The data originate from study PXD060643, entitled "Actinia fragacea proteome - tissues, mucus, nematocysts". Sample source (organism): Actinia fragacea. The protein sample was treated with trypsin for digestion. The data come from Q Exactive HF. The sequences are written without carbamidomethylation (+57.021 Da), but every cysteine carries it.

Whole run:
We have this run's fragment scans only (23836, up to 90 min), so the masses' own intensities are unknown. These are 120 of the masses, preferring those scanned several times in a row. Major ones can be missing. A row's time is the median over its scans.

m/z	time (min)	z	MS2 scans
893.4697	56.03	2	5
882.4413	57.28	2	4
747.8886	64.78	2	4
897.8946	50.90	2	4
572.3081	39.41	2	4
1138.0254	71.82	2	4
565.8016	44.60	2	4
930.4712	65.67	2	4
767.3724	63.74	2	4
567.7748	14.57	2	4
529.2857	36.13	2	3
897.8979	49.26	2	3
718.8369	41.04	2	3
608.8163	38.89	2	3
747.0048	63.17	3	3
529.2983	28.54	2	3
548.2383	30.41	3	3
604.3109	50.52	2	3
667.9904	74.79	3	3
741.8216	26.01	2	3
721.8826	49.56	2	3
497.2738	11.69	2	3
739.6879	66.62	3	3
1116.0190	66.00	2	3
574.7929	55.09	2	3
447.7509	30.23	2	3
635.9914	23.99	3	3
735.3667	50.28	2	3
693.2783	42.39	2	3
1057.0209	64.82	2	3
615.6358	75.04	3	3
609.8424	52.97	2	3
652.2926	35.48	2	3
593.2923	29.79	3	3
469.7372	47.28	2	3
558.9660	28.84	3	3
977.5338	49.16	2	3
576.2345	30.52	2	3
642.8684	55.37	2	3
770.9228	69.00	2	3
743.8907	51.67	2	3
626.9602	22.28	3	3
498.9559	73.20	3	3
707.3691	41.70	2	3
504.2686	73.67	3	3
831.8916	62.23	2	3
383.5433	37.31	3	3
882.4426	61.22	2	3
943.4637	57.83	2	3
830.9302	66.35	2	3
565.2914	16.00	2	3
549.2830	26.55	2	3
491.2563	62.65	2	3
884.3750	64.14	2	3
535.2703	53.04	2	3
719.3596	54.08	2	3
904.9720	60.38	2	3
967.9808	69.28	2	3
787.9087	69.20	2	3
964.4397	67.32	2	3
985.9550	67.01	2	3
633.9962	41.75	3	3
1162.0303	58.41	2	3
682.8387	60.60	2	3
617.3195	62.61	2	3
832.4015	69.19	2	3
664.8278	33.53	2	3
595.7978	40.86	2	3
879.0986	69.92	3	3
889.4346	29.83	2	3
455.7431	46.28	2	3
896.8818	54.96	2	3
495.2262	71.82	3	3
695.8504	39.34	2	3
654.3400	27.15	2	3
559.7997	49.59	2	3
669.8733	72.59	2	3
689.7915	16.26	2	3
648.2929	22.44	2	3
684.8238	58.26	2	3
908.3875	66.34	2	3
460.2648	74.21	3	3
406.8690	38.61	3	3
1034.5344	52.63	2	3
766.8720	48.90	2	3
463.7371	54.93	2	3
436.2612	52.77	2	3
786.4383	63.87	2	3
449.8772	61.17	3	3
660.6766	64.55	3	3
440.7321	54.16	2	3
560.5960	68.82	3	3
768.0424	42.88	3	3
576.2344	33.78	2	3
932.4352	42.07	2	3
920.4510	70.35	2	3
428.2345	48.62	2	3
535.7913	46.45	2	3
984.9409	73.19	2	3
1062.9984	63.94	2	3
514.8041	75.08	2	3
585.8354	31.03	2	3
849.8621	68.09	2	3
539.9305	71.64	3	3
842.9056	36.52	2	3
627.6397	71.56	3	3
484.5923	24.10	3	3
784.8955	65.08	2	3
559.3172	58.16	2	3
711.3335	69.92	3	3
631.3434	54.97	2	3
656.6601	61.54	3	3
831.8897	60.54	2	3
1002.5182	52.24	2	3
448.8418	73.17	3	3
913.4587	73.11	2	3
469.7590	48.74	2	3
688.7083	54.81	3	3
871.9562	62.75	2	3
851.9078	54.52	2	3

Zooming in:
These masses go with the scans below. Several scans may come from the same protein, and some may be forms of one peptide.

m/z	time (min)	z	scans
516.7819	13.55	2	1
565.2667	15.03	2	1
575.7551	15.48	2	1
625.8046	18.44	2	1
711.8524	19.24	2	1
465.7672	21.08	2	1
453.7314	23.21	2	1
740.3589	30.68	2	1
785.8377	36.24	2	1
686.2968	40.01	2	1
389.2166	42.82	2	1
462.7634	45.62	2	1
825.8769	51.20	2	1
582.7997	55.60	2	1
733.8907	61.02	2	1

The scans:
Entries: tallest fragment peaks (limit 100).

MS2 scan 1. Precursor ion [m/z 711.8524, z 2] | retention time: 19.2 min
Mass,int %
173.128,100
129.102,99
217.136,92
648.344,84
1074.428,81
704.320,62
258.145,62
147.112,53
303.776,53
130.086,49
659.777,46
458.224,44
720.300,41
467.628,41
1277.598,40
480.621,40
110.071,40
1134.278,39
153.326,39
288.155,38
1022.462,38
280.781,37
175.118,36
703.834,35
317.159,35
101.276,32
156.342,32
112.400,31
Fragment annotation: none
Best match: unknown

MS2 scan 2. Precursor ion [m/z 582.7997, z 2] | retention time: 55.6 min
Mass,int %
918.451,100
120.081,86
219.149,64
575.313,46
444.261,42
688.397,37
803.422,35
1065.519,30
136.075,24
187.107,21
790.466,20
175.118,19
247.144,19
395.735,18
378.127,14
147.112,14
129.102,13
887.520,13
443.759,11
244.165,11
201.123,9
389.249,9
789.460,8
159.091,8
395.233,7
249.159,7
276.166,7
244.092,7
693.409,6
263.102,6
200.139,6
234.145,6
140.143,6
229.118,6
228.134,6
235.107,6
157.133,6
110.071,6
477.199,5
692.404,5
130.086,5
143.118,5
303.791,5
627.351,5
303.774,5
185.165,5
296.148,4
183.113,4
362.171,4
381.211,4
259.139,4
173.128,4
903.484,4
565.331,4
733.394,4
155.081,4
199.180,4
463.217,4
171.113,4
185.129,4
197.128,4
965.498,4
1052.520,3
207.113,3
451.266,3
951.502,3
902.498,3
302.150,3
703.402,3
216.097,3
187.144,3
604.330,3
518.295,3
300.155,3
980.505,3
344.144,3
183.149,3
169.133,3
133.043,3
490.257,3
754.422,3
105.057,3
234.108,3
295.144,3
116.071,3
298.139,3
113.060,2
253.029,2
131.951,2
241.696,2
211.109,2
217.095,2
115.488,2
Fragment annotation:
* 120.081 = imm F
* 143.118 = int. LG-CO
* 171.113 = int. LG
* 175.118 = y1
* 201.123 = int. DL-CO
* 219.149 = a2
* 229.118 = int. DL
* 235.107 = int. FD-CO
* 247.144 = b2
* 259.139 = y2-NH3
* 263.102 = int. FD
* 276.166 = y2
* 300.155 = int. LGE
* 344.144 = int. DDL
* 362.171 = b3
* 378.127 = int. FDD
* 389.249 = y3
* 477.199 = b4
* 518.295 = y4
* 575.313 = y5
* 688.397 = y6
* 803.422 = y7
* 918.451 = y8
* 1065.519 = y9
Best match: VFDDLGELTR
Reliability: 0.99
Protein: Uncharacterized protein LOC116300779 isoform X1 (LOC116300779, A0A6P8IFP2, Actinia tenebrosa)

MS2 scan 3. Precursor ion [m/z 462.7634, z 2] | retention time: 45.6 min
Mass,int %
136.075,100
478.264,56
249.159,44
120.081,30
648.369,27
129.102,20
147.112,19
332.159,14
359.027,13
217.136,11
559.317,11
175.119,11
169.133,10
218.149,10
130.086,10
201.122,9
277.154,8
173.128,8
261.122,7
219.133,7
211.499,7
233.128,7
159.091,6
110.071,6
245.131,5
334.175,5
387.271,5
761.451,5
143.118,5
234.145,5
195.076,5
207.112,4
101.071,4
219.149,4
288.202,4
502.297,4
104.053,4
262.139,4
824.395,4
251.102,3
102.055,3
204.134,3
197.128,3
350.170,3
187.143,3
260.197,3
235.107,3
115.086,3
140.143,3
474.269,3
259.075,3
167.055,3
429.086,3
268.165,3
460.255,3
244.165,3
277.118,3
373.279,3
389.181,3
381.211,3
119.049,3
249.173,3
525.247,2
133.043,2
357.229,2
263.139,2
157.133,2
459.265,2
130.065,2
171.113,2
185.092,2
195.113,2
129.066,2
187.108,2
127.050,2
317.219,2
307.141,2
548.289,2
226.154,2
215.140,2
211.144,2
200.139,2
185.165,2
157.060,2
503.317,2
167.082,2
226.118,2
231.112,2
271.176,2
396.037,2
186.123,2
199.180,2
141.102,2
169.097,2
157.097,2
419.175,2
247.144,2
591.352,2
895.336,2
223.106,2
Fragment annotation:
* 129.102 = y1-H2O
* 130.086 = y1-NH3
* 136.075 = imm Y
* 143.118 = int. LG-CO
* 147.112 = y1
* 171.113 = int. LG
* 200.139 = y2-H2O
* 201.122 = y2-NH3
* 207.112 = int. YA-CO
* 211.144 = int. IP
* 218.149 = y2
* 233.128 = int. PY-CO
* 235.107 = int. YA
* 249.159 = a2
* 261.122 = int. PY
* 268.165 = int. GIP
* 277.154 = b2
* 332.159 = int. PYA
* 334.175 = b3
* 381.211 = y3
* 460.255 = y4-H2O
* 478.264 = y4
* 591.352 = y5
* 648.369 = y6
* 761.451 = y7
Best match: YLGIPYAK
Reliability: 0.99
Protein: Uncharacterized protein LOC116305864 (LOC116305864, A0A6P8J0K9, Actinia tenebrosa)

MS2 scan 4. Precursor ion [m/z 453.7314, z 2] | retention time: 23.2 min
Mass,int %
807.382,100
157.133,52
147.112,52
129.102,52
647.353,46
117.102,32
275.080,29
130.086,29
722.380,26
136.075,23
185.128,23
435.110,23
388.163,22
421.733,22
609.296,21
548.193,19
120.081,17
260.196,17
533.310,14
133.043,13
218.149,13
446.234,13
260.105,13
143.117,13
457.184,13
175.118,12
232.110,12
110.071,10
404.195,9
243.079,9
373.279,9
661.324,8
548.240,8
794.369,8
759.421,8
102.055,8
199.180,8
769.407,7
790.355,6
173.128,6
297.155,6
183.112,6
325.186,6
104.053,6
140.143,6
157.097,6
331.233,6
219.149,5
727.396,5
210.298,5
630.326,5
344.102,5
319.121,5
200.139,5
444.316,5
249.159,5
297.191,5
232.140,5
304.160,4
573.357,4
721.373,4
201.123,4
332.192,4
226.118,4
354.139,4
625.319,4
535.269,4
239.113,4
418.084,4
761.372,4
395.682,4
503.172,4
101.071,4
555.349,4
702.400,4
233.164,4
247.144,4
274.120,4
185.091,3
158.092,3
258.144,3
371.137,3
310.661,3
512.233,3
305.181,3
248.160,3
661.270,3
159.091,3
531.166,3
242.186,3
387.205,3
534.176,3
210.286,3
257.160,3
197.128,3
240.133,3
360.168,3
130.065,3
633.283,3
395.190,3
Fragment annotation:
* 129.102 = y1-H2O
* 130.086 = y1-NH3
* 133.043 = imm C(cam)
* 147.112 = y1
* 232.110 = a2
* 242.186 = y2-H2O
* 260.105 = b2
* 260.196 = y2
* 373.279 = y3
* 387.205 = int. CLL
* 388.163 = int. NCL
* 395.682 = y6-NH3 2+
* 404.195 = y6 2+
* 435.110 = int. CNC
* 533.310 = y4
* 534.176 = b4
* 548.193 = int. CNCL
* 630.326 = y5-NH3
* 647.353 = y5
* 790.355 = y6-NH3
* 807.382 = y6
Best match: VCNCLLK
Reliability: 0.98
Protein: Actin-binding LIM protein 3-like (LOC116301977, A0A6P8IJP9, Actinia tenebrosa)
Likely interfering peptide: ALLYNGQK (2+), giving b2 185.128, y3 332.192, y4 446.234, y5 609.296, y6 722.380

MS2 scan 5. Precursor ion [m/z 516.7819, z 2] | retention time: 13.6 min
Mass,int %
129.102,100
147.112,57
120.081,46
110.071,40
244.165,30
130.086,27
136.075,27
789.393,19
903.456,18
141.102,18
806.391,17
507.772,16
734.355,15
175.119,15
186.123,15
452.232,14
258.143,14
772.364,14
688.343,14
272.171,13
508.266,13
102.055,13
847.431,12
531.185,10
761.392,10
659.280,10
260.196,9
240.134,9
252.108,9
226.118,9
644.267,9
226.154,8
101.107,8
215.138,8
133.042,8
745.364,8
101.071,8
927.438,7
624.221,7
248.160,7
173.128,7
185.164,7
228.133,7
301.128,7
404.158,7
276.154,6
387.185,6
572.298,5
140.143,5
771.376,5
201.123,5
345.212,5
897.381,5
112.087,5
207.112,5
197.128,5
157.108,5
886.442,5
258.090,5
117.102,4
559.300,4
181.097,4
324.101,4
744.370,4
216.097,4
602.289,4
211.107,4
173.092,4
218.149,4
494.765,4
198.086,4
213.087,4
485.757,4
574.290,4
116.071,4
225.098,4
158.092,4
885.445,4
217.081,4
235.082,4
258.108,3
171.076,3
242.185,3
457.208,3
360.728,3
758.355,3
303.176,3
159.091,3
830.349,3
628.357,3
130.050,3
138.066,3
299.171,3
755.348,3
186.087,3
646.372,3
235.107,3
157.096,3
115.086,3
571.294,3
Fragment annotation:
* 101.107 = a1
* 102.055 = imm E
* 129.102 = y1-H2O
* 130.086 = y1-NH3
* 133.042 = imm C(cam)
* 147.112 = y1
* 226.154 = b2
* 242.185 = y2-H2O
* 260.196 = y2
* 387.185 = int. SGEI
* 452.232 = y8 2+
* 507.772 = p-NH3 2+
* 531.185 = int. PCSGE
* 644.267 = int. PCSGEI
* 646.372 = y6
* 659.280 = b6
* 744.370 = a7
* 772.364 = b7
* 885.445 = b8
* 886.442 = b8 isotope
* 903.456 = y8
Best match: KPCSGEILK picked at isotope +1
Reliability: 0.99
Protein: Actin-binding LIM protein 3-like (LOC116301977, A0A6P8IJP9, Actinia tenebrosa)

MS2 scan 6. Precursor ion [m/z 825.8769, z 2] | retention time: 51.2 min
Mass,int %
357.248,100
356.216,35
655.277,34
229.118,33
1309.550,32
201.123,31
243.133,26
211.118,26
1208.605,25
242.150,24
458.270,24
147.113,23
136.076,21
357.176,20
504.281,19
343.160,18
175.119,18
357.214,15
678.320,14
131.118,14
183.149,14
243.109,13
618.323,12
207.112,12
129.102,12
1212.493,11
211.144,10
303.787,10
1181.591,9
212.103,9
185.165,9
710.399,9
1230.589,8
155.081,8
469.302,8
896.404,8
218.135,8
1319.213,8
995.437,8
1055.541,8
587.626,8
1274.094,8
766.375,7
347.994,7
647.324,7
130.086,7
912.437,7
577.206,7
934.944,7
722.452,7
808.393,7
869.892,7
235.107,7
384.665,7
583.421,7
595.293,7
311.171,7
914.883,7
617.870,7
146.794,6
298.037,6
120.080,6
Fragment annotation:
* 120.080 = imm F
* 129.102 = y1-H2O
* 130.086 = y1-NH3
* 136.076 = imm Y
* 147.113 = y1
* 201.123 = a2
* 229.118 = b2
* 504.281 = y4
* 577.206 = int. PGCFD
* 618.323 = y5
* 655.277 = y11 2+
* 995.437 = y8
* 1212.493 = y10
* 1309.550 = y11
Best match: EVIPGCFDDNPPYK
Reliability: 0.98
Protein: Sushi, von Willebrand factor type A, EGF and pentraxin domain-containing protein 1-like (LOC116305052, A0A6P8IXJ0, Actinia tenebrosa)

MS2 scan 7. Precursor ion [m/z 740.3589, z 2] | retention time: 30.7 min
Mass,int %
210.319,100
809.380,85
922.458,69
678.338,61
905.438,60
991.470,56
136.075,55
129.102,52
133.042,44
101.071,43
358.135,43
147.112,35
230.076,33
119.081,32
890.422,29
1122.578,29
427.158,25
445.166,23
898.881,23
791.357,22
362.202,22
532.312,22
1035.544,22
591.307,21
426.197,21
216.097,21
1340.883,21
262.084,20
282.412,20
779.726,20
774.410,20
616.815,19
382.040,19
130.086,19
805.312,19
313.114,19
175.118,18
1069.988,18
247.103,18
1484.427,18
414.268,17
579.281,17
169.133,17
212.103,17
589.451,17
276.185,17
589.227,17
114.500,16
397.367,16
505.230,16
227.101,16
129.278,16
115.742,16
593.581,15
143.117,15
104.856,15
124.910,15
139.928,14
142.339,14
Fragment annotation:
* 101.071 = imm Q
* 129.102 = y1-H2O
* 130.086 = y1-NH3
* 147.112 = y1
* 230.076 = b2
* 358.135 = b3
* 427.158 = b4-H2O
* 445.166 = b4
* 591.307 = y5
* 616.815 = y11-H2O 2+
* 678.338 = y6
* 809.380 = y7
* 905.438 = y8-NH3
* 922.458 = y8
* 1035.544 = y9
* 1122.578 = y10
Best match: NDQSLIMSTNTQK
Reliability: 0.99
Protein: Uncharacterized protein LOC116300779 isoform X1 (LOC116300779, A0A6P8IFP2, Actinia tenebrosa)

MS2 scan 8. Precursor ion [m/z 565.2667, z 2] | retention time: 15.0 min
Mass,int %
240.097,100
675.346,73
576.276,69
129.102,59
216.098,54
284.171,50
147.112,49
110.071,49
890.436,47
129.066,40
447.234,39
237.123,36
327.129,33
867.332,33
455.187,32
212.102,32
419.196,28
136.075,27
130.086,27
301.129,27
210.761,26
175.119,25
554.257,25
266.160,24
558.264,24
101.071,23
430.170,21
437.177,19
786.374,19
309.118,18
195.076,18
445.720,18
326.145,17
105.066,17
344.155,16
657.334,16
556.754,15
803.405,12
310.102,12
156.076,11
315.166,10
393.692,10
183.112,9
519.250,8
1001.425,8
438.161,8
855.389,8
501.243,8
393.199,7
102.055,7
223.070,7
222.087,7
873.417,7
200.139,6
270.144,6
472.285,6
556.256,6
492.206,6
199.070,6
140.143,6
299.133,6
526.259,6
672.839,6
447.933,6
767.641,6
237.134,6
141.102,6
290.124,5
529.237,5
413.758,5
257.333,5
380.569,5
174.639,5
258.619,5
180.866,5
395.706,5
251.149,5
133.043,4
Fragment annotation:
* 101.071 = imm Q
* 102.055 = imm E
* 110.071 = imm H
* 129.102 = y1-H2O
* 130.086 = y1-NH3
* 136.075 = imm Y
* 147.112 = y1
* 212.102 = a2
* 216.098 = int. QS
* 222.087 = b2-H2O
* 223.070 = b2-NH3
* 240.097 = b2
* 266.160 = y2-H2O
* 284.171 = y2
* 299.133 = a3
* 301.129 = int. YH
* 309.118 = b3-H2O
* 310.102 = b3-NH3
* 315.166 = int. SQV
* 326.145 = int. QSQ-H2O
* 327.129 = b3
* 344.155 = int. QSQ
* 393.199 = y6-H2O 2+
* 393.692 = y6-NH3 2+
* 430.170 = int. EYH
* 437.177 = b4-H2O
* 438.161 = b4-NH3
* 445.720 = y7 2+
* 447.234 = y3
* 455.187 = b4
* 501.243 = y8-NH3 2+
* 526.259 = a5
* 529.237 = int. VEYH
* 554.257 = b5
* 556.256 = p-H2O 2+
* 556.754 = p-NH3 2+
* 558.264 = y4-H2O
* 576.276 = y4
* 657.334 = y5-H2O
* 675.346 = y5
* 786.374 = y6-NH3
* 803.405 = y6
* 873.417 = y7-NH3
* 890.436 = y7
Best match: [Gln->pyro-Glu]-QQSQVEYHK
Reliability: 0.99
Protein: LIM and SH3 domain protein Lasp-like (LOC116300074, A0A6P8IDY0, Actinia tenebrosa)

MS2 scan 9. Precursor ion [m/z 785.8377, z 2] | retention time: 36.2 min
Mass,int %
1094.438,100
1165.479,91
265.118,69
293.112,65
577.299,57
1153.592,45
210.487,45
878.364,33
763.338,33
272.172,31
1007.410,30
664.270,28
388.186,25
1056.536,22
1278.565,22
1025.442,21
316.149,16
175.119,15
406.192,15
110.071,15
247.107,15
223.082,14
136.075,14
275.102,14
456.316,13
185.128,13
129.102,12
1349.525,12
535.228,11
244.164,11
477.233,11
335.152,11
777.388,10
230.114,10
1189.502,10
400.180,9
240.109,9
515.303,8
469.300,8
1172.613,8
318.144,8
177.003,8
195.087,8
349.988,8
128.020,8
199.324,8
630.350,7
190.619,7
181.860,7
Fragment annotation:
* 136.075 = imm Y
* 175.119 = y1
* 185.128 = int. LA
* 265.118 = a2
* 275.102 = b2-H2O
* 293.112 = b2
* 335.152 = y2
* 388.186 = b3-H2O
* 406.192 = b3
* 477.233 = b4
* 535.228 = y4
* 664.270 = y5
* 763.338 = y6
* 878.364 = y7
* 1007.410 = y8
* 1094.438 = y9
* 1165.479 = b10
* 1278.565 = y11
Best match: EYLASEDVEEACR
Reliability: 0.99
Protein: Programmed cell death protein 4 (LOC116296343, A0A6P8HUW4, Actinia tenebrosa)

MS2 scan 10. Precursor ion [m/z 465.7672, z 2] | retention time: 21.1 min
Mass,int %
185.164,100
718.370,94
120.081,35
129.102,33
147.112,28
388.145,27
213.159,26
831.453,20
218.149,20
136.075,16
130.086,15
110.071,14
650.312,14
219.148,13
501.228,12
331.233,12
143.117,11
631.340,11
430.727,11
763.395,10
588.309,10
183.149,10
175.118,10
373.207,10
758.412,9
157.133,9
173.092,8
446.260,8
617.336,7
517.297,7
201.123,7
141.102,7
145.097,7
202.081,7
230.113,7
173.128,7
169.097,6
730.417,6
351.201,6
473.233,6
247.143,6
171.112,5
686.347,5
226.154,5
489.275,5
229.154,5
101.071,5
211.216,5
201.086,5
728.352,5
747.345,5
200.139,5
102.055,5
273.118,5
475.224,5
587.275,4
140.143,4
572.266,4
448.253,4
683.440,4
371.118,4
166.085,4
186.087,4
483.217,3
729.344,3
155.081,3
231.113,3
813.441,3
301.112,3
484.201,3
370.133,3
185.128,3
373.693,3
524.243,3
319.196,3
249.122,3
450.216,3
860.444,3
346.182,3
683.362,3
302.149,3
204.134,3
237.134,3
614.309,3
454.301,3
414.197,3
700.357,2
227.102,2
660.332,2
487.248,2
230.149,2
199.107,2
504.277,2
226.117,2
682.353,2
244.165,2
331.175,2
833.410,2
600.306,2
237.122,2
Fragment annotation:
* 129.102 = y1-H2O
* 130.086 = y1-NH3
* 147.112 = y1
* 157.133 = int. IA-CO
* 185.128 = int. IA
* 185.164 = a2
* 186.087 = int. NA
* 200.139 = y2-H2O
* 201.123 = y2-NH3
* 202.081 = int. SN
* 213.159 = b2
* 218.149 = y2
* 273.118 = int. SNA
* 301.112 = int. NAD
* 331.233 = y3
* 388.145 = int. SNAD
* 414.197 = int. NADI
* 446.260 = y4
* 517.297 = y5
* 614.309 = y6-NH3
* 631.340 = y6
* 700.357 = y7-H2O
* 718.370 = y7
* 813.441 = y8-H2O
* 831.453 = y8
Best match: VLSNADIAK
Reliability: 0.99
Protein: Programmed cell death protein 4 (LOC116296343, A0A6P8HUW4, Actinia tenebrosa)

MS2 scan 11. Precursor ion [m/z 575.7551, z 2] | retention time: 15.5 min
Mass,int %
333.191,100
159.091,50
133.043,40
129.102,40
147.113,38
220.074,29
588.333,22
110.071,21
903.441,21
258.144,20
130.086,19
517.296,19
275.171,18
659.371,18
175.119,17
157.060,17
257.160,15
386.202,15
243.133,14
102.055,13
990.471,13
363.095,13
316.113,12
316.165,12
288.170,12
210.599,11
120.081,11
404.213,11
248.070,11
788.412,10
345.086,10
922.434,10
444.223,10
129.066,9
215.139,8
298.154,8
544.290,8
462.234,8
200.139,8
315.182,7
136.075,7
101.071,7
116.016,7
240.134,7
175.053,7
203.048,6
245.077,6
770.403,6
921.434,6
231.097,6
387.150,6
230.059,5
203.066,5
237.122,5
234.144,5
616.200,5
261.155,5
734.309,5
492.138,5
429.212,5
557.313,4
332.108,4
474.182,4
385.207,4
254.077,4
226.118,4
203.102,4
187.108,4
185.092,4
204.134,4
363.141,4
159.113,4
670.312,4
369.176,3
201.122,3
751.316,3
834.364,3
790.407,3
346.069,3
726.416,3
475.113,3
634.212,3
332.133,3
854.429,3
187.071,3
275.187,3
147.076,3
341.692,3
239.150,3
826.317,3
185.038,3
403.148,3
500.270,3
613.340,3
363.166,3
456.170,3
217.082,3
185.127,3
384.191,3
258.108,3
Fragment annotation:
* 101.071 = imm Q
* 102.055 = imm E
* 129.102 = y1-H2O
* 130.086 = y1-NH3
* 133.043 = a1
* 147.113 = y1
* 220.074 = a2
* 230.059 = b2-H2O
* 248.070 = b2
* 257.160 = y2-H2O
* 258.144 = y2-NH3
* 275.171 = y2
* 316.113 = int. DEA
* 332.108 = int. SDE
* 345.086 = b3-H2O
* 363.095 = b3
* 385.207 = int. EAAL
* 386.202 = y3-H2O
* 387.150 = int. DEAA
* 404.213 = y3
* 492.138 = b4
* 500.270 = y4-NH3
* 517.296 = y4
* 588.333 = y5
* 616.200 = b6-H2O
* 634.212 = b6
* 659.371 = y6
* 770.403 = y7-H2O
* 788.412 = y7
* 903.441 = y8
* 990.471 = y9
Best match: CSDEAALEQK
Reliability: 0.99
Protein: Actin-binding LIM protein 3-like (LOC116301977, A0A6P8IJP9, Actinia tenebrosa)

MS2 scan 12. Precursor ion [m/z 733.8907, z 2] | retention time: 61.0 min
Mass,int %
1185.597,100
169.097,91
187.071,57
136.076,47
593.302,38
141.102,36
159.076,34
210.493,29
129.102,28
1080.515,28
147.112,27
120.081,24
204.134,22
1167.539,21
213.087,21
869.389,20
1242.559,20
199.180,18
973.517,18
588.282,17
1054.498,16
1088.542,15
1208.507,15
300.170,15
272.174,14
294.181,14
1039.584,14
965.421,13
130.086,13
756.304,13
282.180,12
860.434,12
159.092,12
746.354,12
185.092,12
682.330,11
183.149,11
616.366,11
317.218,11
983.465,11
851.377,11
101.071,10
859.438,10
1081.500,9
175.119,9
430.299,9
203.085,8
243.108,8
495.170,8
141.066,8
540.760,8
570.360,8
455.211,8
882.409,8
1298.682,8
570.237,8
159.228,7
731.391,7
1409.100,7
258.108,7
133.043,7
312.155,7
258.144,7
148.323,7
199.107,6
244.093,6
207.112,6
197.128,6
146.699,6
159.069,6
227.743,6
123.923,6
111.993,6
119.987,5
Fragment annotation:
* 129.102 = y1-H2O
* 130.086 = y1-NH3
* 141.102 = a2
* 147.112 = y1
* 169.097 = b2
* 204.134 = y2
* 282.180 = b3
* 317.218 = y3
* 430.299 = y4
* 455.211 = int. PDIE
* 570.237 = int. PDIED
* 593.302 = y11 2+
* 616.366 = y6
* 731.391 = y7
* 860.434 = y8
* 973.517 = y9
* 1088.542 = y10
* 1185.597 = y11
* 1298.682 = y12
Best match: APIPDIEDGEILGK
Reliability: 0.99
Protein: Sorbitol dehydrogenase-like (LOC116294551, A0A6P8HR32, Actinia tenebrosa)

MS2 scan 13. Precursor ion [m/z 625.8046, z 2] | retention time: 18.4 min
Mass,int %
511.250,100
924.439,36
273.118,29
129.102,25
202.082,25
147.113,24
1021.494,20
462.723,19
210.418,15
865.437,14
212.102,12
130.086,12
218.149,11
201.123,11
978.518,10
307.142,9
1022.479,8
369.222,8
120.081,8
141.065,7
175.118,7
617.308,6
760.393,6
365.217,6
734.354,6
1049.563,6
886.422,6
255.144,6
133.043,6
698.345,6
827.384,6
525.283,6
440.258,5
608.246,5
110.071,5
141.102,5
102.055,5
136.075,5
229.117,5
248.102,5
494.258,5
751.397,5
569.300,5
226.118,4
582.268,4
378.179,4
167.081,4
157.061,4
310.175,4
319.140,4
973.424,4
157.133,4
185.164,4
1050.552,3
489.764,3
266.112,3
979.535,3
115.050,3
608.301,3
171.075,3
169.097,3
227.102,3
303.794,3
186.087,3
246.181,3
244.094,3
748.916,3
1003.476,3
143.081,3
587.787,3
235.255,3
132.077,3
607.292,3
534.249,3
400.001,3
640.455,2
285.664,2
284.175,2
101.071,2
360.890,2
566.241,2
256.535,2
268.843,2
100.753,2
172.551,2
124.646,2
Fragment annotation:
* 102.055 = imm E
* 141.065 = b2-H2O
* 175.118 = y1
* 212.102 = b3-H2O
* 255.144 = y2-NH3
* 369.222 = y3
* 440.258 = y4
* 462.723 = y8 2+
* 511.250 = y9 2+
* 569.300 = y5
* 698.345 = y6
* 827.384 = y7
* 924.439 = y8
* 1003.476 = y9-H2O
* 1021.494 = y9
Best match: GTAPPEEEAPPR
Reliability: 0.99
Protein: Actin-binding LIM protein 3-like (LOC116301977, A0A6P8IJP9, Actinia tenebrosa)

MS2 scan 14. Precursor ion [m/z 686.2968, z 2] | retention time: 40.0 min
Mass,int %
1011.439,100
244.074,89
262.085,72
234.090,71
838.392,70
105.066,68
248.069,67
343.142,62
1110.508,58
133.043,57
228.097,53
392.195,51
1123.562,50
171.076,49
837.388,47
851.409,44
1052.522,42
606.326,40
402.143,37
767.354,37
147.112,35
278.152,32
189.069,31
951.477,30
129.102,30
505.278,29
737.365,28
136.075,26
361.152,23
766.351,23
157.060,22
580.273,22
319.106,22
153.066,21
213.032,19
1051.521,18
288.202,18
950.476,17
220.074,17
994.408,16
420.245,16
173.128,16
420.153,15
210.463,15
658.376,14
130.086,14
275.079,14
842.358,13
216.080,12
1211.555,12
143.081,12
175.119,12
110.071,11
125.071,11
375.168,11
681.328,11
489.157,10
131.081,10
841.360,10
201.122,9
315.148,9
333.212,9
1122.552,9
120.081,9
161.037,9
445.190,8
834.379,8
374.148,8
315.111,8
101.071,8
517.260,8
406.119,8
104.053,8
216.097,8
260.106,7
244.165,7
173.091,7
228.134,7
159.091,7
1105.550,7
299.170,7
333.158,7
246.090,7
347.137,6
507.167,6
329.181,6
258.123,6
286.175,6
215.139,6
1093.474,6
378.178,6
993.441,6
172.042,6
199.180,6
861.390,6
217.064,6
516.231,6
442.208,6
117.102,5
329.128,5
Fragment annotation:
* 104.053 = imm M
* 129.102 = y1-H2O
* 130.086 = y1-NH3
* 133.043 = a1
* 147.112 = y1
* 173.128 = int. TV-CO
* 201.122 = int. TV
* 215.139 = int. TL
* 228.134 = int. LN
* 234.090 = a2
* 244.074 = b2-H2O
* 246.090 = int. NM
* 260.106 = int. VC
* 262.085 = b2
* 275.079 = int. CN
* 278.152 = y2
* 329.128 = int. NMT-H2O
* 329.181 = int. TLN
* 333.158 = a3
* 343.142 = b3-H2O
* 347.137 = int. NMT
* 361.152 = b3
* 374.148 = int. VCN
* 375.168 = y3-NH3
* 392.195 = y3
* 406.119 = int. CNM
* 505.278 = y4
* 507.167 = int. CNMT
* 606.326 = y5
* 737.365 = y6
* 834.379 = y7-NH3
* 851.409 = y7
* 994.408 = y8-NH3
* 1011.439 = y8
* 1093.474 = y9-NH3
* 1110.508 = y9
* 1211.555 = y10
Best match: CTVCNMTLNMK
Reliability: 0.99
Protein: LIM and SH3 domain protein Lasp-like (LOC116300074, A0A6P8IDY0, Actinia tenebrosa)

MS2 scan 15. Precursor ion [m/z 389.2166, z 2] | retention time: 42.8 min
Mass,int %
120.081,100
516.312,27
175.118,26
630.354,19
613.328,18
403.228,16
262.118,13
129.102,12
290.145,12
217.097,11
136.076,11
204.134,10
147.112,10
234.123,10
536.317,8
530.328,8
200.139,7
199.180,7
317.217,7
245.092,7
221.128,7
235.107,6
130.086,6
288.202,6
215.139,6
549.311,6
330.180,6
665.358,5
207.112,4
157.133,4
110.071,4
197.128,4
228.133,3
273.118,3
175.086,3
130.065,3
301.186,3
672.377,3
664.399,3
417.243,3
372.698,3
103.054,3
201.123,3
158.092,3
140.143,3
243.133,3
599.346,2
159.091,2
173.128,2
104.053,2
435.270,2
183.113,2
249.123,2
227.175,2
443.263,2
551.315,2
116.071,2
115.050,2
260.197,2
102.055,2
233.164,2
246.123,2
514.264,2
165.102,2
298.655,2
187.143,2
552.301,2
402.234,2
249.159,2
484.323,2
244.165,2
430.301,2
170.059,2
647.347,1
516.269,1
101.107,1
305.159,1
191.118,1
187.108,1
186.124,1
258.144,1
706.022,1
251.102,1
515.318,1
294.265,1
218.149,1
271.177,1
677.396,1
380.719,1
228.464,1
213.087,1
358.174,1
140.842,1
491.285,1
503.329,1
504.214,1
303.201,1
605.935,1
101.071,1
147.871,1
Fragment annotation: none
Best match: unknown

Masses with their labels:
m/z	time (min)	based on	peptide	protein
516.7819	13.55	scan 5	KPCSGEILK picked at isotope +1	Actin-binding LIM protein 3-like (A0A6P8IJP9)
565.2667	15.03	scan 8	[Gln->pyro-Glu]-QQSQVEYHK	LIM and SH3 domain protein Lasp-like (A0A6P8IDY0)
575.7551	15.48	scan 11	CSDEAALEQK	Actin-binding LIM protein 3-like (A0A6P8IJP9)
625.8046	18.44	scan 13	GTAPPEEEAPPR	Actin-binding LIM protein 3-like (A0A6P8IJP9)
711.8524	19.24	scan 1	unassigned	-
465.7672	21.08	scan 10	VLSNADIAK	Programmed cell death protein 4 (A0A6P8HUW4)
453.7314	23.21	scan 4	VCNCLLK	Actin-binding LIM protein 3-like (A0A6P8IJP9)
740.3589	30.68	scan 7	NDQSLIMSTNTQK	Uncharacterized protein LOC116300779 isoform X1 (A0A6P8IFP2)
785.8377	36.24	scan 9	EYLASEDVEEACR	Programmed cell death protein 4 (A0A6P8HUW4)
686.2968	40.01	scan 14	CTVCNMTLNMK	LIM and SH3 domain protein Lasp-like (A0A6P8IDY0)
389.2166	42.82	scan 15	unassigned	-
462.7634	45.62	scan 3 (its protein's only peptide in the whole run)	YLGIPYAK	Uncharacterized protein LOC116305864 (A0A6P8J0K9) (rests on one peptide)
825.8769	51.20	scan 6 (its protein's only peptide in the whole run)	EVIPGCFDDNPPYK	Sushi, von Willebrand factor type A, EGF and pentraxin domain-containing protein 1-like (A0A6P8IXJ0) (rests on one peptide)
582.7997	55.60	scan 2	VFDDLGELTR	Uncharacterized protein LOC116300779 isoform X1 (A0A6P8IFP2)
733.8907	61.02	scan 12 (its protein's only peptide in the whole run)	APIPDIEDGEILGK	Sorbitol dehydrogenase-like (A0A6P8HR32) (rests on one peptide)

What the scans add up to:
- Scans 2 and 7: 2 peptides of Uncharacterized protein LOC116300779 isoform X1 (LOC116300779, A0A6P8IFP2, Actinia tenebrosa). These scans cover residues 107-119 and 266-275 of its 324 residues.
- Scans 4, 5, 11 and 13: 4 peptides of Actin-binding LIM protein 3-like (LOC116301977, A0A6P8IJP9, Actinia tenebrosa). These scans cover residues 13-21, 36-42, 250-259 and 302-313 of its 458 residues.
- Scans 8 and 14: 2 peptides of LIM and SH3 domain protein Lasp-like (LOC116300074, A0A6P8IDY0, Actinia tenebrosa). These scans cover residues 32-42 and 80-88 of its 240 residues.
- Scans 9 and 10: 2 peptides of Programmed cell death protein 4 (LOC116296343, A0A6P8HUW4, Actinia tenebrosa). These scans cover residues 194-202 and 302-314 of its 434 residues.